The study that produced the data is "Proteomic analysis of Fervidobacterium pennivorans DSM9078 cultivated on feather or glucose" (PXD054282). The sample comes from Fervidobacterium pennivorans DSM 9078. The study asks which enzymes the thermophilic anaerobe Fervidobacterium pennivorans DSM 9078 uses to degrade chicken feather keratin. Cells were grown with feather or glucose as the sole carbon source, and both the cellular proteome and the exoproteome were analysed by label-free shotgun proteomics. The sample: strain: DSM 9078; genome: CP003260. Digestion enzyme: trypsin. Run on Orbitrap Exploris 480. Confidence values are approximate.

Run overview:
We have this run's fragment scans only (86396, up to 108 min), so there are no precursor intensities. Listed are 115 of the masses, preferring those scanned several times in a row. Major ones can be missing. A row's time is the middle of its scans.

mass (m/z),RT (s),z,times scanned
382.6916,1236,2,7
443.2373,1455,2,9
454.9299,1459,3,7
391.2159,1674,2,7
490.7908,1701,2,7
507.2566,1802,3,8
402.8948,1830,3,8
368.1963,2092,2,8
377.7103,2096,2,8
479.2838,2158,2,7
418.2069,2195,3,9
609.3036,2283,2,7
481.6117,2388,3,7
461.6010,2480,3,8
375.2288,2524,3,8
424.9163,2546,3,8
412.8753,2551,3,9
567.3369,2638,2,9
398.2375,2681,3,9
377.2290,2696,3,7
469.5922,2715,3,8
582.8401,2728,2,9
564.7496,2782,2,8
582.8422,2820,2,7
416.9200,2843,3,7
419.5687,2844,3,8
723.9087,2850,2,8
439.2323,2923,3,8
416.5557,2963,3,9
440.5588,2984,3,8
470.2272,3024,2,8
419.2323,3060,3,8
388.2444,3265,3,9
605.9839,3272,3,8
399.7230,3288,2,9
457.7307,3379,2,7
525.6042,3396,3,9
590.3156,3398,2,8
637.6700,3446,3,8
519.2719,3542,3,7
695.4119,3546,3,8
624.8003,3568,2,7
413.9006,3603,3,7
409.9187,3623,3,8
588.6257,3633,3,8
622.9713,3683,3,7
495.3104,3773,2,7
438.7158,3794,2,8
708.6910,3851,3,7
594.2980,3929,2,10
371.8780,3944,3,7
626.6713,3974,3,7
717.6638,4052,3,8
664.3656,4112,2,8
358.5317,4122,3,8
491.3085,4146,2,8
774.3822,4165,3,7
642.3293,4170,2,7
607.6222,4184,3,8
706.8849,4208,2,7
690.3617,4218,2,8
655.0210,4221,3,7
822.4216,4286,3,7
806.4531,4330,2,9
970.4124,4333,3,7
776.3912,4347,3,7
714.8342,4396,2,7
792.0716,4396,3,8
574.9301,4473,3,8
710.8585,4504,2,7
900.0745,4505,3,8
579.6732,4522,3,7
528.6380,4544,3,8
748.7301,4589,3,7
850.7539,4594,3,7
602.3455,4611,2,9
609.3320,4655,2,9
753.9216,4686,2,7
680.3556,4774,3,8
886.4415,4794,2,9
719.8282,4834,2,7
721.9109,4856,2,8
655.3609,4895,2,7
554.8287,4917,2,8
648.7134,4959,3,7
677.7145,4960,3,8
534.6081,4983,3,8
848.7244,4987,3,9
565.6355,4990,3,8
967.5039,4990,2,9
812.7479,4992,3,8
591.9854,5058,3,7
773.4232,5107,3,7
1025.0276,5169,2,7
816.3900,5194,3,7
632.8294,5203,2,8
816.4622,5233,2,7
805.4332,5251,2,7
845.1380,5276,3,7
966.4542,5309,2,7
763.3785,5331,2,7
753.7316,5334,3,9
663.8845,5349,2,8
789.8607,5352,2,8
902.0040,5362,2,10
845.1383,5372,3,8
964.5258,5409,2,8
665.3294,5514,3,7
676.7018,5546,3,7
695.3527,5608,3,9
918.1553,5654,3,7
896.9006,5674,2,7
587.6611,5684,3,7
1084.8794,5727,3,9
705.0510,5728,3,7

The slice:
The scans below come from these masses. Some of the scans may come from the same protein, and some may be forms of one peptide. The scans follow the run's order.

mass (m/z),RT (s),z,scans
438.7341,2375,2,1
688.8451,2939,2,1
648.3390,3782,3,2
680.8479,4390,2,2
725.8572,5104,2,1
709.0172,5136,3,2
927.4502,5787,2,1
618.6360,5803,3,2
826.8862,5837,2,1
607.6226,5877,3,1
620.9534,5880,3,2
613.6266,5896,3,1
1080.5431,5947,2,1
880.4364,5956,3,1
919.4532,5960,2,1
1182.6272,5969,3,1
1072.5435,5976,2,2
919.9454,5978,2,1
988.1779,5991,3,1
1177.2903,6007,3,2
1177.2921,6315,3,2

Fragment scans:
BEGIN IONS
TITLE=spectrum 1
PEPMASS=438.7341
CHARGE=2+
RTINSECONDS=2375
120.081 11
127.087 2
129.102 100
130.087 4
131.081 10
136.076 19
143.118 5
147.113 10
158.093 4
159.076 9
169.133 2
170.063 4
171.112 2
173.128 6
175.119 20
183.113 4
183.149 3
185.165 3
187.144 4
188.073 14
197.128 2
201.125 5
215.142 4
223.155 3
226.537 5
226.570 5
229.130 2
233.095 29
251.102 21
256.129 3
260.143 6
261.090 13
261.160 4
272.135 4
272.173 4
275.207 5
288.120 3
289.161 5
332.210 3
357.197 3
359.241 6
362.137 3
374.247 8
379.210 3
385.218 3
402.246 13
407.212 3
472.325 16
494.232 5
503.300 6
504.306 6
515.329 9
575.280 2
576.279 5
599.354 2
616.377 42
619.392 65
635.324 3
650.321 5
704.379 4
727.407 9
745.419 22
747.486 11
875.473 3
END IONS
Peak labels:
175.119 → y1 +R
289.161 → y2 +N
402.246 → y3 +L
515.329 → y4 +L
616.377 → y5 +T
745.419 → y6 +E
261.090 → b2 +ME
362.137 → b3 +T
158.093 → y1-NH3
272.135 → y2-NH3
385.218 → y3-NH3
599.354 → y5-NH3
727.407 → y6-H2O
233.095 → a2
First choice: METLLNR
Confidence in the match: 99%

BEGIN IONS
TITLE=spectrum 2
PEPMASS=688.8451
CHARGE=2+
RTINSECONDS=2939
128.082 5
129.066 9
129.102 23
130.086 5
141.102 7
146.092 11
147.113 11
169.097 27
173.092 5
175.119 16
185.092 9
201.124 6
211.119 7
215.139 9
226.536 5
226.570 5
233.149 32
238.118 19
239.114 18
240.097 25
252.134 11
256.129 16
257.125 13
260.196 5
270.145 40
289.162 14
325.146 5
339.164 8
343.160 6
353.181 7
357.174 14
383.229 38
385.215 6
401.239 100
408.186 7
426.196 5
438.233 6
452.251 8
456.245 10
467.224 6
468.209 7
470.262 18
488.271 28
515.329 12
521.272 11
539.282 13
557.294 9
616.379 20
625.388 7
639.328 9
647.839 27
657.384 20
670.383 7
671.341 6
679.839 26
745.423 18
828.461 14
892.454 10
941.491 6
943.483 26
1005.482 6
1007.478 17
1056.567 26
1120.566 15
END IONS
Against scan 1, the neutral mass is about 500.22 Da heavier. The peaks in common include that scan's y1, y2, y4, y5 and y6.
Peak labels:
175.119 → y1 +R
289.162 → y2 +N
515.329 → y4 +LL
616.379 → y5 +T
745.423 → y6 +E
892.454 → y7 +M[+15.9949]
1007.478 → y8 +D
1120.566 → y9 +L
257.125 → b2 +QQ
385.215 → y3-NH3
828.461 → y7-CH4SO
943.483 → y8-CH4SO
1056.567 → y9-CH4SO
239.114 → b2-H2O
240.097 → b2-NH3
353.181 → b3-NH3
467.224 → b4-H2O
468.209 → b4-NH3
679.839 → parent-H2O^2+
357.174 → int. QLD
First choice: QQLDM[+15.9949]ETLLNR
Confidence in the match: 99%

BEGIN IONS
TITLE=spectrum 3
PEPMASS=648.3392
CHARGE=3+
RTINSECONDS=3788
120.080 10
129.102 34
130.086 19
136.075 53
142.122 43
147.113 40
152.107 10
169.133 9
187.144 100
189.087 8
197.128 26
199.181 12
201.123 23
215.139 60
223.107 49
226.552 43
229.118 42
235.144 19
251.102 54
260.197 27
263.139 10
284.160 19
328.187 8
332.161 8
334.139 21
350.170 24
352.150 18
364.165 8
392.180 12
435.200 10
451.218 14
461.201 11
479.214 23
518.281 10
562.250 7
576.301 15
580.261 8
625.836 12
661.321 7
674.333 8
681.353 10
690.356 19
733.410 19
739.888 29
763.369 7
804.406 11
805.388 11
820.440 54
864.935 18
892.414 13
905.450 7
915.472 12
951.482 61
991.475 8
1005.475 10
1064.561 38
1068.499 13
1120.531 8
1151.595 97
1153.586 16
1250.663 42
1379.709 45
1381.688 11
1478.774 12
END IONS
Peak labels:
147.113 → y1 +K
260.197 → y2 +I
518.281 → y4 +EE
733.410 → y6 +SK
820.440 → y7 +S
951.482 → y8 +M
1064.561 → y9 +L
1151.595 → y10 +S
576.301 → y10^2+
1250.663 → y11 +V
625.836 → y11^2+
1379.709 → y12 +E
690.356 → y12^2+
1478.774 → y13 +V
739.888 → y13^2+
864.935 → y15^2+ +SY
215.139 → b2 +IT
129.102 → y1-H2O
130.086 → y1-NH3
681.353 → y12-H2O^2+
197.128 → b2-H2O
284.160 → b3-H2O
187.144 → a2
189.087 → int. TS
201.123 → int. SL
223.107 → int. SY-CO
229.118 → int. VE
235.144 → int. YV-CO
251.102 → int. SY
263.139 → int. YV
328.187 → int. VEV
332.161 → int. SLM
334.139 → int. TSY-H2O
350.170 → int. SYV
352.150 → int. TSY
392.180 → int. YVE
451.218 → int. TSYV
479.214 → int. SYVE
136.075 → immonium Y
First choice: ITSYVEVSLMSSKEEIK
Confidence in the match: 99%

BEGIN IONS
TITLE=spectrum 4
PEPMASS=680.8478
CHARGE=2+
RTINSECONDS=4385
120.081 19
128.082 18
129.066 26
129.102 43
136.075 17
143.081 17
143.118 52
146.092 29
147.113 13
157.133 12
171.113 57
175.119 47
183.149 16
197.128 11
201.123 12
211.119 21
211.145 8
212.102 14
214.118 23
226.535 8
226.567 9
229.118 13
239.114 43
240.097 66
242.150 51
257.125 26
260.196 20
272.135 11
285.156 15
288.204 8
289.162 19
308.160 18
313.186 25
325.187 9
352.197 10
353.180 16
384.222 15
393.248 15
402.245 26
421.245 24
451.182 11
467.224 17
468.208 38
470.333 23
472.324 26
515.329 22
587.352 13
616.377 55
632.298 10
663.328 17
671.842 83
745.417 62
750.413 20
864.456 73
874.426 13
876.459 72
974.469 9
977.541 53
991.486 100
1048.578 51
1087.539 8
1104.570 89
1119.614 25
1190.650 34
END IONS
Against scan 2, the neutral mass is about 15.99 Da lighter. Shared peaks include that scan's b2, y1, y2, y4, y5 and y6. Shifted by that mass: that scan's y7 to 876.459, y8 to 991.486, y9 to 1104.570.
Peak labels:
175.119 → y1 +R
289.162 → y2 +N
402.245 → y3 +L
515.329 → y4 +L
616.377 → y5 +T
745.417 → y6 +E
876.459 → y7 +M
991.486 → y8 +D
1104.570 → y9 +L
257.125 → b2 +QQ
272.135 → y2-NH3
974.469 → y8-NH3
1087.539 → y9-NH3
239.114 → b2-H2O
240.097 → b2-NH3
352.197 → b3-H2O
353.180 → b3-NH3
467.224 → b4-H2O
468.208 → b4-NH3
671.842 → parent-H2O^2+
201.123 → int. LD-CO
229.118 → int. LD
242.150 → int. QL
First choice: QQLDMETLLNR
Confidence in the match: 99%

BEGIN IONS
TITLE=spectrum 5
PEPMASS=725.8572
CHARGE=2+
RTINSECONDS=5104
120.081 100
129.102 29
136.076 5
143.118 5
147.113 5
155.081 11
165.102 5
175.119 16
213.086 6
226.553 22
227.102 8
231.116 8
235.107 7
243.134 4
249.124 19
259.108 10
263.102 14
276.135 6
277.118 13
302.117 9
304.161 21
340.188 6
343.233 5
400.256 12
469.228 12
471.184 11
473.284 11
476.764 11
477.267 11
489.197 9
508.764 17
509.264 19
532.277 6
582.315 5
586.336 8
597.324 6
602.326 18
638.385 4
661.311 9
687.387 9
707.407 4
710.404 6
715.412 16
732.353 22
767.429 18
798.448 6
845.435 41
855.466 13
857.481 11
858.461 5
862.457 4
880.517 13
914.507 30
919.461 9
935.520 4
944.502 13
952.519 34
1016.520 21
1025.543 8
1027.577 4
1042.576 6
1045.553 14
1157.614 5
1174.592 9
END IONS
Peak labels:
175.119 → y1 +R
304.161 → y2 +E
532.277 → y4 +LD
661.311 → y5 +E
732.353 → y6 +A
845.435 → y7 +L
944.502 → y8 +V
1045.553 → y9 +T
1174.592 → y10 +E
277.118 → b2 +EF
259.108 → b2-H2O
489.197 → b4-H2O
249.124 → a2
120.081 → immonium F
First choice: EFETVLAELDER
Confidence in the match: 99%

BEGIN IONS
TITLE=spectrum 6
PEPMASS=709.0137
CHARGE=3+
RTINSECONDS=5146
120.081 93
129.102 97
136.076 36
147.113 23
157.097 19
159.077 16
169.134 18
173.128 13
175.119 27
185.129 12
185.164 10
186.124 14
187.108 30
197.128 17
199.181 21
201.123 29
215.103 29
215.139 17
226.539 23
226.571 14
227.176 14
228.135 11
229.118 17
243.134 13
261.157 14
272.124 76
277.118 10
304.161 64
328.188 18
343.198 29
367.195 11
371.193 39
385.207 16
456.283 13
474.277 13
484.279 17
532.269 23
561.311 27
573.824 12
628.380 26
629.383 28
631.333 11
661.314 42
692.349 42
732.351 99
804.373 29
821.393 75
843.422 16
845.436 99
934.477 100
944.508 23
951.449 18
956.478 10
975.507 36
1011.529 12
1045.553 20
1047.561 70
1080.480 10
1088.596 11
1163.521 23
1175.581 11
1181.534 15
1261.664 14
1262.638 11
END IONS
Compared with scan 5, the neutral mass is about 674.32 Da heavier. The peaks in common include that scan's y1, y2, y4, y5, y6, y7, y8 and y9. Moved by the same mass: scan 5's b2 to 951.449 (b9 here).
Peak labels:
175.119 → y1 +R
304.161 → y2 +E
532.269 → y4 +LD
661.314 → y5 +E
732.351 → y6 +A
845.436 → y7 +L
944.508 → y8 +V
1045.553 → y9 +T
159.077 → b2 +GT
804.373 → b8
951.449 → b9 +F
1080.480 → b10 +E
1181.534 → b11 +T
228.135 → b5-H2O^2+
1163.521 → b11-H2O
120.081 → immonium F
First choice: GTKVSSDEFETVLAELDER
Confidence in the match: 99%

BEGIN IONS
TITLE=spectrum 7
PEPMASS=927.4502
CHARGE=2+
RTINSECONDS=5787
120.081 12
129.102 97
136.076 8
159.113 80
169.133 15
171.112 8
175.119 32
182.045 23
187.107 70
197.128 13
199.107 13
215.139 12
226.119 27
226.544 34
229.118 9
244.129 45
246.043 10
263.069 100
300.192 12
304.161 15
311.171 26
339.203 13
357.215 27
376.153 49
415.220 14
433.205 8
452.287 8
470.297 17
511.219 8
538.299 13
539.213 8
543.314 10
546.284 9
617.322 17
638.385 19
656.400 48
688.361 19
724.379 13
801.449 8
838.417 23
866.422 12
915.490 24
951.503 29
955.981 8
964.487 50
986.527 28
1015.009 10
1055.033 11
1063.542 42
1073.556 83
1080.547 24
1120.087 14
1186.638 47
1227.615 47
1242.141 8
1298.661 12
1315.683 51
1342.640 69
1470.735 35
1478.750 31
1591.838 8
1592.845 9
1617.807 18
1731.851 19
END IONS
Peak labels:
175.119 → y1 +R
304.161 → y2 +E
433.205 → y3 +E
546.284 → y4 +L
617.322 → y5 +A
688.361 → y6 +A
801.449 → y7 +L
915.490 → y8 +N
986.527 → y9 +A
1073.556 → y10 +S
1186.638 → y11 +L
1315.683 → y12 +E
1478.750 → y13 +Y
1591.838 → y14 +L
263.069 → b2 +DM[+15.9949]
376.153 → b3 +L
539.213 → b4 +Y
1298.661 → y12-NH3
511.219 → a4
136.076 → immonium Y
1592.845 → y14 M+1
First choice: DM[+15.9949]LYELSANLAALEER
Confidence in the match: 99%
Probably mixed in: SVIDKLPTPVNFKDFELNWYTVR/3 at m/z 927.82, with b2 187.107, b3 300.192, b4 415.220, y4 538.299, b5 543.314, b6 656.400, y5 724.379, y6 838.417, y7 951.503, y8 1080.547, y9 1227.615, y10 1342.640, y11 1470.735, y12 1617.807, y13 1731.851

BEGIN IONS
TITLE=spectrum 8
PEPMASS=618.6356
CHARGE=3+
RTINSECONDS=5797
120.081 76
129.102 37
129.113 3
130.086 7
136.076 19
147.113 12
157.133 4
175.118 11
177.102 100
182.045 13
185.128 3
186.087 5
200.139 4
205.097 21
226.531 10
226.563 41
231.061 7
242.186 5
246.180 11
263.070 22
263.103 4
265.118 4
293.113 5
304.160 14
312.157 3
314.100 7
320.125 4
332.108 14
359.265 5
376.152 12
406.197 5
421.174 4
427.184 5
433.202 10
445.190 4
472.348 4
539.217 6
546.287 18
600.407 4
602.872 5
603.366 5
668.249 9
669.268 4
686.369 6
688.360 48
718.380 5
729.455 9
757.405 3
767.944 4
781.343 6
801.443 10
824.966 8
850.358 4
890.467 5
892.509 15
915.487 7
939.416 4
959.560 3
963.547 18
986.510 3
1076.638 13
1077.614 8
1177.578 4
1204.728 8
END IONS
The same neutral mass as scan 7, at another charge and at about the same time. Recurring here: that scan's b4, y1, y2, y3, y4, y6, y7 and y8.
Peak labels:
175.118 → y1 +R
304.160 → y2 +E
433.202 → y3 +E
546.287 → y4 +L
688.360 → y6 +AA
801.443 → y7 +L
915.487 → y8 +N
263.070 → b2 +DM[+15.9949]
376.152 → b3 +L
539.217 → b4 +Y
781.343 → b6 +EL
939.416 → b8 +SA
850.358 → b7-H2O
406.197 → int. LYE
129.113 → immonium R
136.076 → immonium Y
First choice: DM[+15.9949]LYELSANLAALEER
Confidence in the match: 99%
Probably mixed in: GFDDTIKIAYEQLLVK/3 at m/z 618.34, with y1 147.113, b2 205.097, y2 246.180, b3 320.125, y3 359.265, y4 472.348, y5 600.407, y7 892.509, y8 963.547, y9 1076.638, y10 1204.728

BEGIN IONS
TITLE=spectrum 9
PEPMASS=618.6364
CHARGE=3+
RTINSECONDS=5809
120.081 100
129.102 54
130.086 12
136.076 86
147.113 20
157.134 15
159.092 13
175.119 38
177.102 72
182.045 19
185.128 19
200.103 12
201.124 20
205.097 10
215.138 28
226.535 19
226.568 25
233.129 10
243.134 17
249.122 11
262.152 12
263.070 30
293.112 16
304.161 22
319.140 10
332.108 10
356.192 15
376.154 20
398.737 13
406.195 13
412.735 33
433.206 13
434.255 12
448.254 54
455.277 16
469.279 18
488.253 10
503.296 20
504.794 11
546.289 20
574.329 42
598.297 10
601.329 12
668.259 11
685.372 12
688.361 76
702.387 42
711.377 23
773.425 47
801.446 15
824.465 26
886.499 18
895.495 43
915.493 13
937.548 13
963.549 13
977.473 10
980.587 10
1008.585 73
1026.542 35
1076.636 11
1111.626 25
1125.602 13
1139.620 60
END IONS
The same neutral mass as scan 7, in a different charge state and at about the same time. Recurring here: that scan's b3, y1, y2, y3, y4, y6, y7 and y8.
Peak labels:
175.119 → y1 +R
304.161 → y2 +E
433.206 → y3 +E
546.289 → y4 +L
688.361 → y6 +AA
801.446 → y7 +L
915.493 → y8 +N
263.070 → b2 +DM[+15.9949]
376.154 → b3 +L
668.259 → b5 +YE
406.195 → int. LYE
136.076 → immonium Y
First choice: DM[+15.9949]LYELSANLAALEER
Confidence in the match: 99%

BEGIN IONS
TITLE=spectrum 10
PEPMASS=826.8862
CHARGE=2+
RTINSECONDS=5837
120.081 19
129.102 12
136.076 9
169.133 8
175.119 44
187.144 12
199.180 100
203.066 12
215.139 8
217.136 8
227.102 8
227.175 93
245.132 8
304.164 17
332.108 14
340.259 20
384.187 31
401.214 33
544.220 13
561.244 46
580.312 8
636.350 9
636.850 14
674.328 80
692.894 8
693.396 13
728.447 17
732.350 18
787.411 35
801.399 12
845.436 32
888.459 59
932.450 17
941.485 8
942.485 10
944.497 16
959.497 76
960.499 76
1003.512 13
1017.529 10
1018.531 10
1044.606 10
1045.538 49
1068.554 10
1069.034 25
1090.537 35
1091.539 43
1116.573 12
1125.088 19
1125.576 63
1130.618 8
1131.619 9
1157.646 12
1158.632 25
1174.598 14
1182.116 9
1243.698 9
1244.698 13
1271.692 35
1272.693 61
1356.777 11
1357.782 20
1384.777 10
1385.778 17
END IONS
Against scan 5, this peptide measures about 202.06 Da heavier. Recurring here: scan 5's y1, y2, y6, y7, y8, y9 and y10.
Peak labels:
175.119 → y1 +R
304.164 → y2 +E
732.350 → y6
845.436 → y7 +L
944.497 → y8 +V
1045.538 → y9 +T
1174.598 → y10 +E
203.066 → b2 +SD
332.108 → b3 +E
120.081 → immonium F
First choice: SDEFETVLAELDER
Confidence in the match: 90%

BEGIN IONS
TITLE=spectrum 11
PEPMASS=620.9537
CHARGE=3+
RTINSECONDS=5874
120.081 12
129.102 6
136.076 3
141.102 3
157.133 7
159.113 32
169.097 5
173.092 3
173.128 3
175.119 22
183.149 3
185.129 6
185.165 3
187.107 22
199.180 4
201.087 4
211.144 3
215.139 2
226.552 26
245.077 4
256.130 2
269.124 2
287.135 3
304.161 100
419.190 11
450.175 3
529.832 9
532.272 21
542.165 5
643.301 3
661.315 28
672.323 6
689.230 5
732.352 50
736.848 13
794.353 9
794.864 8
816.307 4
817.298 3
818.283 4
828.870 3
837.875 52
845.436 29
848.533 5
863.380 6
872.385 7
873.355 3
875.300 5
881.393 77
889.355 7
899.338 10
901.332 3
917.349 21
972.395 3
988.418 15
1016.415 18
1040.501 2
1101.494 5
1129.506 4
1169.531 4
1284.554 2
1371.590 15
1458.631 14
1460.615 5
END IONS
Compared with scan 10, the neutral mass is about 208.08 Da heavier. Recurring here: scan 10's y1, y2, y6 and y7.
Peak labels:
175.119 → y1 +R
304.161 → y2 +E
419.190 → y3 +D
532.272 → y4 +L
661.315 → y5 +E
732.352 → y6 +A
845.436 → y7 +L
672.323 → y11^2+
736.848 → y12^2+ +E
794.353 → y13^2+ +D
837.875 → y14^2+ +S
881.393 → y15^2+ +S
187.107 → b2 +VS
816.307 → b7
917.349 → b8 +T
1016.415 → b9 +V
1129.506 → b10 +L
287.135 → y2-NH3
643.301 → y5-H2O
828.870 → y14-H2O^2+
872.385 → y15-H2O^2+
169.097 → b2-H2O
256.130 → b3-H2O
899.338 → b8-H2O
159.113 → a2
889.355 → a8
988.418 → a9
157.133 → int. LA-CO
173.092 → int. AE-CO
185.129 → int. LA
201.087 → int. AE
245.077 → int. DE
120.081 → immonium F
First choice: VSSDEFETVLAELDER, carrying a sodium ion in place of a proton (+21.982 Da) at an undetermined site
Confidence in the match: 90%

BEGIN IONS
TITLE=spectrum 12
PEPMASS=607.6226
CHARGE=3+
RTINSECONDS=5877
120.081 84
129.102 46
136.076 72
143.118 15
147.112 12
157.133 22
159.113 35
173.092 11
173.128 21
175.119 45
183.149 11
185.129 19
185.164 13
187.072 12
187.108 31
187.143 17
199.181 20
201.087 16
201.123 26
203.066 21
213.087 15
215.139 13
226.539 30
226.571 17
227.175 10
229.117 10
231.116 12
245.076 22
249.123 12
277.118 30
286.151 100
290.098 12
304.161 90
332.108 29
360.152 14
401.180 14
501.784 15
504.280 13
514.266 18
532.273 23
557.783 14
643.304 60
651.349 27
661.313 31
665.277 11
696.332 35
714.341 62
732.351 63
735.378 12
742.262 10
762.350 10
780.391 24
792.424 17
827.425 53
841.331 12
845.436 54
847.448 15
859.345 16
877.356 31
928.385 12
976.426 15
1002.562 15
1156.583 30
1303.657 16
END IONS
Peak labels: no assignments
First choice: not identified

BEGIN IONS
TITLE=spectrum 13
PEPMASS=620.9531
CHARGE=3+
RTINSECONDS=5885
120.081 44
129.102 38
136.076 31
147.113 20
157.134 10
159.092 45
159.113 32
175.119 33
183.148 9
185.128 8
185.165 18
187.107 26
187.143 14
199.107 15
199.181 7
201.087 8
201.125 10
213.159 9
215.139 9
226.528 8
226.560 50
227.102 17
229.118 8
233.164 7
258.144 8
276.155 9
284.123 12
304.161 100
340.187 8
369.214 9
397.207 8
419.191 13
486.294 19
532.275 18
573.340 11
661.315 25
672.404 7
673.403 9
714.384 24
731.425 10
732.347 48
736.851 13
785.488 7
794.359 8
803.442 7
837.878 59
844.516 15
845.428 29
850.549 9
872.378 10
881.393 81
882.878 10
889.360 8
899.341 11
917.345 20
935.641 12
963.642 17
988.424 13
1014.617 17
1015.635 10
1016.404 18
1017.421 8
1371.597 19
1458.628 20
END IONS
The same precursor as scan 11 and at about the same time. A modification may sit on another residue here, which would move the fragments between the two sites. Shared peaks include that scan's y4, y5, y6, y7, y12^2+, y13^2+, y14^2+ and y15^2+.
Peak labels:
175.119 → y1 +R
304.161 → y2 +E
419.191 → y3 +D
532.275 → y4 +L
661.315 → y5 +E
732.347 → y6 +A
845.428 → y7 +L
736.851 → y12^2+
794.359 → y13^2+ +D
837.878 → y14^2+ +S
881.393 → y15^2+ +S
187.107 → b2 +VS
917.345 → b8
1016.404 → b9 +V
872.378 → y15-H2O^2+
899.341 → b8-H2O
159.113 → a2
889.360 → a8
988.424 → a9
157.134 → int. LA-CO
185.128 → int. LA
185.165 → int. VL-CO
201.087 → int. AE
201.125 → int. TV
213.159 → int. VL
229.118 → int. LD
120.081 → immonium F
First choice: VSSDEFETVLAELDER with a sodium ion in place of a proton (+21.982 Da); the site is not settled
Confidence in the match: 90%

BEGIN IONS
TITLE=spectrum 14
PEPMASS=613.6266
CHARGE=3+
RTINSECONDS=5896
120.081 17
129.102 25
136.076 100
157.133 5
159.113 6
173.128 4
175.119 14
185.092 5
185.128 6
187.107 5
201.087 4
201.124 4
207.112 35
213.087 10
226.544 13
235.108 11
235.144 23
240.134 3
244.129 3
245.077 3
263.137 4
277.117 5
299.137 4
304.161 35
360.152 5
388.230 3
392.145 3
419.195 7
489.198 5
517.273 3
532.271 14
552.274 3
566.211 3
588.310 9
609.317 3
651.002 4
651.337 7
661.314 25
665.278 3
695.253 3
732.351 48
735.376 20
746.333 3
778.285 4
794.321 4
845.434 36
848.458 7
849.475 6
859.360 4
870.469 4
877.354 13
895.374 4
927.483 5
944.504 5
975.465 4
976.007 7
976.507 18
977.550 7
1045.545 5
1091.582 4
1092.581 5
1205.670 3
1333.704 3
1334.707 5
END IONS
Relative to scan 13, this peptide measures about 21.98 Da lighter. Recurring here: scan 13's b2, y1, y2, y4, y5, y6 and y7. Moved by the same mass: scan 13's b8 to 895.374.
Peak labels:
175.119 → y1 +R
304.161 → y2 +E
532.271 → y4 +LD
661.314 → y5 +E
732.351 → y6 +A
845.434 → y7 +L
944.504 → y8 +V
1045.545 → y9 +T
187.107 → b2 +VS
665.278 → b6
794.321 → b7 +E
895.374 → b8 +T
927.483 → y8-NH3
877.354 → b8-H2O
159.113 → a2
392.145 → int. DEF
120.081 → immonium F
First choice: VSSDEFETVLAELDER
Confidence in the match: 99%

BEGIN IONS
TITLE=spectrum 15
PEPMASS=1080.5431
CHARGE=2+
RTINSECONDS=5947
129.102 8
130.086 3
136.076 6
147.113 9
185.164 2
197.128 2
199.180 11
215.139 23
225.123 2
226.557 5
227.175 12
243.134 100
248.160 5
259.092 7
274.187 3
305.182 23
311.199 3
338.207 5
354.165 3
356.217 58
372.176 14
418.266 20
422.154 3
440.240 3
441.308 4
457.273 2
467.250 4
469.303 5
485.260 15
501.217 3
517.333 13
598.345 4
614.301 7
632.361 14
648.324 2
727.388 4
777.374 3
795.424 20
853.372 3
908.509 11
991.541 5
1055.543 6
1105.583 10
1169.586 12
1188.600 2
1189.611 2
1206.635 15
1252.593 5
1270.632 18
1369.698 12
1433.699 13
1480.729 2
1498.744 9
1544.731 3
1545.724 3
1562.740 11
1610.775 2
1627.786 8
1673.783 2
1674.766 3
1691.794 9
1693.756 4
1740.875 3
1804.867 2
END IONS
Peak labels:
147.113 → y1 +K
248.160 → y2 +T
305.182 → y3 +G
418.266 → y4 +L
517.333 → y5 +V
632.361 → y6 +D
795.424 → y7 +Y
908.509 → y8 +I
1055.543 → y9 +M[+15.9949]
1169.586 → y10 +N
1270.632 → y11 +T
1433.699 → y12 +Y
1562.740 → y13 +E
1691.794 → y14 +E
1804.867 → y15 +L
243.134 → b2 +IE
356.217 → b3 +L
469.303 → b4 +L
598.345 → b5 +E
727.388 → b6 +E
129.102 → y1-H2O
130.086 → y1-NH3
991.541 → y9-CH4SO
1105.583 → y10-CH4SO
1206.635 → y11-CH4SO
1369.698 → y12-CH4SO
1498.744 → y13-CH4SO
1544.731 → y13-H2O
1545.724 → y13-NH3
1627.786 → y14-CH4SO
1673.783 → y14-H2O
1674.766 → y14-NH3
1740.875 → y15-CH4SO
225.123 → b2-H2O
338.207 → b3-H2O
215.139 → a2
441.308 → a4
199.180 → int. LL-CO
227.175 → int. LL
259.092 → int. EE
354.165 → int. LEE-H2O
372.176 → int. LEE
422.154 → int. EEY
485.260 → int. ELLE
136.076 → immonium Y
First choice: IELLEEYTNM[+15.9949]IYDVLGTK
Confidence in the match: 99%

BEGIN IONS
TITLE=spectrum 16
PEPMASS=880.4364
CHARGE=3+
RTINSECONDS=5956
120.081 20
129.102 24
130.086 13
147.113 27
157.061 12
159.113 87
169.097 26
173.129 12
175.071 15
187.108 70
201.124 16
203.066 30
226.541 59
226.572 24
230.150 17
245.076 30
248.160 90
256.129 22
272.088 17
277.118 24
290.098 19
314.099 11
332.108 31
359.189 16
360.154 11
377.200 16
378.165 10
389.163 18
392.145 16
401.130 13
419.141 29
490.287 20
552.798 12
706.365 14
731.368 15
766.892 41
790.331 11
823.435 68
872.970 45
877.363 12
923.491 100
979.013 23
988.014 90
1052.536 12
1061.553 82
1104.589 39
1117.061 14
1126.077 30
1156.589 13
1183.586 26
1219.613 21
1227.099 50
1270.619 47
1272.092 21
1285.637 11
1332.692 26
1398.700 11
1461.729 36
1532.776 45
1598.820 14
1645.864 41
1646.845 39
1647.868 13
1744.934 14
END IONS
Compared with scan 14, this peptide measures about 800.43 Da heavier. Recurring here: that scan's b2. Shifted by that mass: that scan's y2 to 1104.589 (y9 here), y4 to 1332.692 (y11 here), y5 to 1461.729 (y12 here), y6 to 1532.776 (y13 here), y7 to 1645.864 (y14 here).
Peak labels:
147.113 → y1 +K
248.160 → y2 +T
377.200 → y3 +E
490.287 → y4 +L
706.365 → y6 +SE
1104.589 → y9 +ERI
552.798 → y9^2+
1219.613 → y10 +D
1332.692 → y11 +L
1461.729 → y12 +E
731.368 → y12^2+
1532.776 → y13 +A
766.892 → y13^2+
1645.864 → y14 +L
823.435 → y14^2+
1744.934 → y15 +V
872.970 → y15^2+
923.491 → y16^2+ +T
988.014 → y17^2+ +E
1061.553 → y18^2+ +F
1126.077 → y19^2+ +E
1183.586 → y20^2+ +D
1227.099 → y21^2+ +S
1270.619 → y22^2+ +S
187.108 → b2 +VS
389.163 → b4 +SD
129.102 → y1-H2O
130.086 → y1-NH3
230.150 → y2-H2O
359.189 → y3-H2O
979.013 → y17-H2O^2+
1052.536 → y18-H2O^2+
1117.061 → y19-H2O^2+
169.097 → b2-H2O
256.129 → b3-H2O
877.363 → b8-H2O
159.113 → a2
157.061 → int. SS-H2O
173.129 → int. TV-CO
175.071 → int. SS
201.124 → int. TV
203.066 → int. SD
245.076 → int. DE
272.088 → int. SSD-H2O
277.118 → int. EF
290.098 → int. SSD
314.099 → int. SDE-H2O
332.108 → int. SDE
360.154 → int. FET-H2O
378.165 → int. FET
392.145 → int. DEF
419.141 → int. SSDE
120.081 → immonium F
First choice: VSSDEFETVLAELDERISELETK
Confidence in the match: 99%

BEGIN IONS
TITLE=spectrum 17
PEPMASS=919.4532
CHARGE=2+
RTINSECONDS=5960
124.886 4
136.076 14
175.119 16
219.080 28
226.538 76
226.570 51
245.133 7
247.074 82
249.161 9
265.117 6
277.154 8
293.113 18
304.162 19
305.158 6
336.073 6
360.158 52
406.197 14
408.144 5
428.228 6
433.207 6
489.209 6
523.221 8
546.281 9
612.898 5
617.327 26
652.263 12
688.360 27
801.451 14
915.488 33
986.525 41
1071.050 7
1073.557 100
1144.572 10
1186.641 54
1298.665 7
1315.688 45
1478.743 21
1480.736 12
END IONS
Compared with scan 8, the neutral mass is about 15.99 Da lighter. The peaks in common include scan 8's y1, y2, y3, y4, y6, y7 and y8. Shifted by that mass: scan 8's b2 to 247.074, b3 to 360.158, b4 to 523.221.
Peak labels:
175.119 → y1 +R
304.162 → y2 +E
433.207 → y3 +E
546.281 → y4 +L
617.327 → y5 +A
688.360 → y6 +A
801.451 → y7 +L
915.488 → y8 +N
986.525 → y9 +A
1073.557 → y10 +S
1186.641 → y11 +L
1315.688 → y12 +E
1478.743 → y13 +Y
247.074 → b2 +DM
360.158 → b3 +L
523.221 → b4 +Y
652.263 → b5 +E
1298.665 → y12-NH3
219.080 → a2
245.133 → int. ML
249.161 → int. LY-CO
265.117 → int. YE-CO
277.154 → int. LY
293.113 → int. YE
406.197 → int. LYE
136.076 → immonium Y
First choice: DMLYELSANLAALEER
Confidence in the match: 99%

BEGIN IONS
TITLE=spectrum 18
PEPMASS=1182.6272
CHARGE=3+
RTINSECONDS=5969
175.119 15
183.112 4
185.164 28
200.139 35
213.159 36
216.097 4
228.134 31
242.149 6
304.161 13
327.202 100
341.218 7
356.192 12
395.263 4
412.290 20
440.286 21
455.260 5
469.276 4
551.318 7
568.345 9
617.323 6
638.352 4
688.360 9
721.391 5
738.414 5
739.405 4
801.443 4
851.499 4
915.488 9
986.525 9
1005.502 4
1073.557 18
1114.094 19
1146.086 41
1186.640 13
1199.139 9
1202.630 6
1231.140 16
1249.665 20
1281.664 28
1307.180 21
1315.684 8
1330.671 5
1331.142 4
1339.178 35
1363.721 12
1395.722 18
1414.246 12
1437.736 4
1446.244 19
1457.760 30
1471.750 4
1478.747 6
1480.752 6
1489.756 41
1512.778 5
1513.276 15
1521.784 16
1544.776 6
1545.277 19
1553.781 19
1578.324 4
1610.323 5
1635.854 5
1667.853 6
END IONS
Compared with scan 9, this peptide measures about 1691.97 Da heavier. The peaks in common include that scan's y1, y2, y6, y7 and y8.
Peak labels:
175.119 → y1 +R
304.161 → y2 +E
617.323 → y5 +ALE
688.360 → y6 +A
801.443 → y7 +L
915.488 → y8 +N
986.525 → y9 +A
1073.557 → y10 +S
1186.640 → y11 +L
1315.684 → y12 +E
1478.747 → y13 +Y
1005.502 → y17^2+
1146.086 → y20^2+ +PAL
1202.630 → y21^2+ +L
1231.140 → y22^2+ +G
1281.664 → y23^2+ +T
1339.178 → y24^2+ +D
1395.722 → y25^2+ +I
1446.244 → y26^2+ +T
1489.756 → y27^2+ +S
1553.781 → y28^2+ +Q
1610.323 → y29^2+ +I
213.159 → b2 +VL
327.202 → b3 +N
440.286 → b4 +I
568.345 → b5 +Q
1114.094 → y20-CH4SO^2+
1199.139 → y22-CH4SO^2+
1249.665 → y23-CH4SO^2+
1330.671 → y24-NH3^2+
1363.721 → y25-CH4SO^2+
1414.246 → y26-CH4SO^2+
1437.736 → y26-NH3^2+
1457.760 → y27-CH4SO^2+
1480.752 → y27-H2O^2+
1521.784 → y28-CH4SO^2+
1544.776 → y28-H2O^2+
1545.277 → y28-NH3^2+
1578.324 → y29-CH4SO^2+
551.318 → b5-NH3
638.352 → b6-NH3
738.414 → b7-H2O
851.499 → b8-H2O
1307.180 → b24-H2O^2+
185.164 → a2
412.290 → a4
200.139 → int. LN-CO
216.097 → int. QS
228.134 → int. LN
242.149 → int. IQ
341.218 → int. LNI
356.192 → int. NIQ
395.263 → int. LPAL
469.276 → int. LNIQ
First choice: VLNIQSTIDTGLPALRDM[+15.9949]LYELSANLAALEER
Confidence in the match: 99%

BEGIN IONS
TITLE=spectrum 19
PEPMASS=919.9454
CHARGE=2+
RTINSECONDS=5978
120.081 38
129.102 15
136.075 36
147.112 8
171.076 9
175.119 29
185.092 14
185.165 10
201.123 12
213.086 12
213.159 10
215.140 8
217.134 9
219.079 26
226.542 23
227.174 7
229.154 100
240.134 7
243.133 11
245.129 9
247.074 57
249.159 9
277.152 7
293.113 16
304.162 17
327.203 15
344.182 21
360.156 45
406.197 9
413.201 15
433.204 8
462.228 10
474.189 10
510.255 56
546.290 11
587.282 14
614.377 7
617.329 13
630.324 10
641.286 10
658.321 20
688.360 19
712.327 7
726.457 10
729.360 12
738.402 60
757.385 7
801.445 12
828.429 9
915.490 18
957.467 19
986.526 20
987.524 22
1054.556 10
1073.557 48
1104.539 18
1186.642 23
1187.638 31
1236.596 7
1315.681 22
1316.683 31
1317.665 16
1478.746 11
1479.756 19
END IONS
Peak labels: no assignments
First choice: none found

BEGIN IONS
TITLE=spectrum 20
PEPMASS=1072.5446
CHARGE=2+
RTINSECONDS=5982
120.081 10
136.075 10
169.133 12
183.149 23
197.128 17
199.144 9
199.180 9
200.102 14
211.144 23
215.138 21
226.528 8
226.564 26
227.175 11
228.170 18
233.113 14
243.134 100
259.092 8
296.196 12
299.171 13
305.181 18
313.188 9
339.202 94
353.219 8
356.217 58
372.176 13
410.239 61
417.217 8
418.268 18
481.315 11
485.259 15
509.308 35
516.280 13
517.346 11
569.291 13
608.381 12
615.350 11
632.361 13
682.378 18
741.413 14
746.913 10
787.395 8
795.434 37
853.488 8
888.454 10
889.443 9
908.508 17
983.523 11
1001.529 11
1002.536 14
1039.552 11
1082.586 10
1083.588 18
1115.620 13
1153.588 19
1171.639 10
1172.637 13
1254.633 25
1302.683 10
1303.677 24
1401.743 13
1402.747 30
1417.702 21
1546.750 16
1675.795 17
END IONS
Against scan 15, this peptide measures about 16.00 Da lighter. The peaks in common include that scan's b2, b3, y3, y4, y6, y7 and y8. Moved by the same mass: scan 15's y9 to 1039.552, y10 to 1153.588, y11 to 1254.633, y12 to 1417.702, y13 to 1546.750.
Peak labels:
305.181 → y3 +GTK
418.268 → y4 +L
632.361 → y6 +DV
795.434 → y7 +Y
908.508 → y8 +I
1039.552 → y9 +M
1153.588 → y10 +N
1254.633 → y11 +T
1417.702 → y12 +Y
1546.750 → y13 +E
1675.795 → y14 +E
243.134 → b2 +IE
356.217 → b3 +L
215.138 → a2
372.176 → int. LEE
485.259 → int. ELLE
136.075 → immonium Y
First choice: IELLEEYTNMIYDVLGTK
Confidence in the match: 99%

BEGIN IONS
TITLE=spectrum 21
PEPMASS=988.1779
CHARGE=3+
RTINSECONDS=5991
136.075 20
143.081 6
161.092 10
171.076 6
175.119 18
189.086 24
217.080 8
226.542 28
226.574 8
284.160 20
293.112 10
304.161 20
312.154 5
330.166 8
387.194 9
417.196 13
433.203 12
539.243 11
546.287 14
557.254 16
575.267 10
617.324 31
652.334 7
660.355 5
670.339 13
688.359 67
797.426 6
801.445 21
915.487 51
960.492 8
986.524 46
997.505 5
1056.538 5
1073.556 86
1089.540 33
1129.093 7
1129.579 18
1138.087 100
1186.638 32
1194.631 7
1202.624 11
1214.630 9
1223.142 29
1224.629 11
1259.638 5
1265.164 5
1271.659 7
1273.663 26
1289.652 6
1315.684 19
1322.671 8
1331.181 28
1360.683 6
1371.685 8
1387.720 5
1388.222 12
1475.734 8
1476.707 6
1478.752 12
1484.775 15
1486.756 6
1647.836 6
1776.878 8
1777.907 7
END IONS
Compared with scan 17, the neutral mass is about 1124.62 Da heavier. Recurring here: scan 17's y5, y7, y8, y9, y10, y11, y12 and y13. Moved by the same mass: that scan's b2 to 1371.685 (b13 here), b3 to 1484.775 (b14 here), b4 to 1647.836 (b15 here), b5 to 1776.878 (b16 here).
Peak labels:
175.119 → y1 +R
304.161 → y2 +E
433.203 → y3 +E
546.287 → y4 +L
617.324 → y5 +A
801.445 → y7 +LA
915.487 → y8 +N
986.524 → y9 +A
1073.556 → y10 +S
1186.638 → y11 +L
1315.684 → y12 +E
1478.752 → y13 +Y
997.505 → y17^2+
1194.631 → y21^2+
1223.142 → y22^2+ +G
1273.663 → y23^2+ +T
1331.181 → y24^2+ +D
1387.720 → y25^2+ +I
189.086 → b2 +ST
417.196 → b4 +ID
575.267 → b6 +TG
1371.685 → b13
1484.775 → b14 +L
1647.836 → b15 +Y
1776.878 → b16 +E
1138.087 → b21^2+
1056.538 → y10-NH3
1214.630 → y22-NH3^2+
1265.164 → y23-NH3^2+
1322.671 → y24-NH3^2+
171.076 → b2-H2O
284.160 → b3-H2O
557.254 → b6-H2O
670.339 → b7-H2O
1129.579 → b21-NH3^2+
161.092 → a2
143.081 → int. AA
217.080 → int. DT
293.112 → int. YE
312.154 → int. TID-H2O
330.166 → int. TID
136.075 → immonium Y
1388.222 → y25^2+ M+1
First choice: STIDTGLPALRDMLYELSANLAALEER
Confidence in the match: 99%

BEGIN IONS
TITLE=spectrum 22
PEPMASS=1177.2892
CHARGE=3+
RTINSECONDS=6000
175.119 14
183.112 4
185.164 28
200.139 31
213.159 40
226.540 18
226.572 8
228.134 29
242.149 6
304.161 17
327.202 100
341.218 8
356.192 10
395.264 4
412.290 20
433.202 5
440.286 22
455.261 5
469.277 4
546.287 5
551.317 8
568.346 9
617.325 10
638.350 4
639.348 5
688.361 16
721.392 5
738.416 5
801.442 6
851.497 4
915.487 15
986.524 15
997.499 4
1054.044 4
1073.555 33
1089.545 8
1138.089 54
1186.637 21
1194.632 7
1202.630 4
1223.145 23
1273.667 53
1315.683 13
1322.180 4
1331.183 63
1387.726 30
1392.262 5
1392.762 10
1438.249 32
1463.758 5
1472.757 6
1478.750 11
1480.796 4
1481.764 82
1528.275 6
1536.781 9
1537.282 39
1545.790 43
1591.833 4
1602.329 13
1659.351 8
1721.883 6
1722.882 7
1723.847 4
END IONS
Compared with scan 18, this peptide measures about 16.01 Da lighter. Shared peaks include that scan's y6, y7, y8, y9, y10, y11, y12 and y13. Shifted by that mass, divided by the ion's charge: scan 18's y17^2+ to 997.499, y20^2+ to 1138.089, y21^2+ to 1194.632, y22^2+ to 1223.145, y23^2+ to 1273.667.
Peak labels:
175.119 → y1 +R
304.161 → y2 +E
433.202 → y3 +E
546.287 → y4 +L
617.325 → y5 +A
688.361 → y6 +A
801.442 → y7 +L
915.487 → y8 +N
986.524 → y9 +A
1073.555 → y10 +S
1186.637 → y11 +L
1315.683 → y12 +E
1478.750 → y13 +Y
1591.833 → y14 +L
1722.882 → y15 +M
997.499 → y17^2+ +RD
1054.044 → y18^2+ +L
1138.089 → y20^2+ +PA
1194.632 → y21^2+ +L
1223.145 → y22^2+ +G
1273.667 → y23^2+ +T
1331.183 → y24^2+ +D
1387.726 → y25^2+ +I
1438.249 → y26^2+ +T
1481.764 → y27^2+ +S
1545.790 → y28^2+ +Q
1602.329 → y29^2+ +I
1659.351 → y30^2+ +N
213.159 → b2 +VL
327.202 → b3 +N
440.286 → b4 +I
568.346 → b5 +Q
1322.180 → y24-H2O^2+
1472.757 → y27-H2O^2+
1536.781 → y28-H2O^2+
1537.282 → y28-NH3^2+
551.317 → b5-NH3
638.350 → b6-NH3
738.416 → b7-H2O
851.497 → b8-H2O
185.164 → a2
412.290 → a4
200.139 → int. LN-CO
228.134 → int. LN
242.149 → int. IQ
341.218 → int. LNI
356.192 → int. NIQ
395.264 → int. LPAL
469.277 → int. LNIQ
First choice: VLNIQSTIDTGLPALRDMLYELSANLAALEER
Confidence in the match: 99%

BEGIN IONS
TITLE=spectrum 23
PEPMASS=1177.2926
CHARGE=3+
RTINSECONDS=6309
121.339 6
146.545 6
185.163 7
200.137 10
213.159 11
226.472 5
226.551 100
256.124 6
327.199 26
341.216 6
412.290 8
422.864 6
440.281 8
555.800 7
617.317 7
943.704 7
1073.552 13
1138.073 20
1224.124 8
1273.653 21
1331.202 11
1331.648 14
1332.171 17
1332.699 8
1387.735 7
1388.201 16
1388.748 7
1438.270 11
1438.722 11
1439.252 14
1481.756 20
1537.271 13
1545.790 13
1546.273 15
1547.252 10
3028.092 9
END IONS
Same precursor as scan 22, but 5 min later. Shared peaks include that scan's y10, y20^2+, y23^2+, y24^2+, y25^2+, y26^2+, y27^2+ and y28^2+.
Peak labels:
617.317 → y5
1073.552 → y10
1138.073 → y20^2+
1273.653 → y23^2+ +TGL
1331.202 → y24^2+ +D
1387.735 → y25^2+ +I
1438.270 → y26^2+ +T
1481.756 → y27^2+ +S
1545.790 → y28^2+ +Q
213.159 → b2 +VL
327.199 → b3 +N
440.281 → b4 +I
1537.271 → y28-NH3^2+
185.163 → a2
412.290 → a4
341.216 → int. LNI
First choice: VLNIQSTIDTGLPALRDMLYELSANLAALEER
Confidence in the match: 90%

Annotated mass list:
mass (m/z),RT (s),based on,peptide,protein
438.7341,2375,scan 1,METLLNR,Uncharacterized protein (H9UEM2)
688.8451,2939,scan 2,QQLDM[+15.9949]ETLLNR,Uncharacterized protein (H9UEM2)
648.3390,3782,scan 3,ITSYVEVSLMSSKEEIK,Uncharacterized protein (H9UEM2)
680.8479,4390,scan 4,QQLDMETLLNR,Uncharacterized protein (H9UEM2)
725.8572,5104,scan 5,EFETVLAELDER,Uncharacterized protein (H9UEM2)
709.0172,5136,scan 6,GTKVSSDEFETVLAELDER,Uncharacterized protein (H9UEM2)
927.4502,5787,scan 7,DM[+15.9949]LYELSANLAALEER,Uncharacterized protein (H9UEM2)
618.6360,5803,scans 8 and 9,DM[+15.9949]LYELSANLAALEER,Uncharacterized protein (H9UEM2)
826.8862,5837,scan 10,SDEFETVLAELDER,Uncharacterized protein (H9UEM2)
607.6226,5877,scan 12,unknown,-
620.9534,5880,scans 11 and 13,"VSSDEFETVLAELDER, carrying a sodium ion in place of a proton (+21.982 Da) at an undetermined site",Uncharacterized protein (H9UEM2)
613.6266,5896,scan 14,VSSDEFETVLAELDER,Uncharacterized protein (H9UEM2)
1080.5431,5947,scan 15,IELLEEYTNM[+15.9949]IYDVLGTK,Uncharacterized protein (H9UEM2)
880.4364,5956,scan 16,VSSDEFETVLAELDERISELETK,Uncharacterized protein (H9UEM2)
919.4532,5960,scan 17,DMLYELSANLAALEER,Uncharacterized protein (H9UEM2)
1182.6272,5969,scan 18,VLNIQSTIDTGLPALRDM[+15.9949]LYELSANLAALEER,Uncharacterized protein (H9UEM2)
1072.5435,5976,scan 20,IELLEEYTNMIYDVLGTK,Uncharacterized protein (H9UEM2)
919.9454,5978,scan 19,unknown,-
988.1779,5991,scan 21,STIDTGLPALRDMLYELSANLAALEER,Uncharacterized protein (H9UEM2)
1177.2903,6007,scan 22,VLNIQSTIDTGLPALRDMLYELSANLAALEER,Uncharacterized protein (H9UEM2)
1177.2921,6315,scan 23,VLNIQSTIDTGLPALRDMLYELSANLAALEER,Uncharacterized protein (H9UEM2)

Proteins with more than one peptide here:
- Scans 1, 2, 3, 4, 5, 6, 7, 8, 9, 10, 11, 13, 14, 15, 16, 17, 18, 20, 21, 22 and 23: 12 peptides of Uncharacterized protein (Ferpe_1916, H9UEM2). These scans cover residues 20-120 of its 302 residues.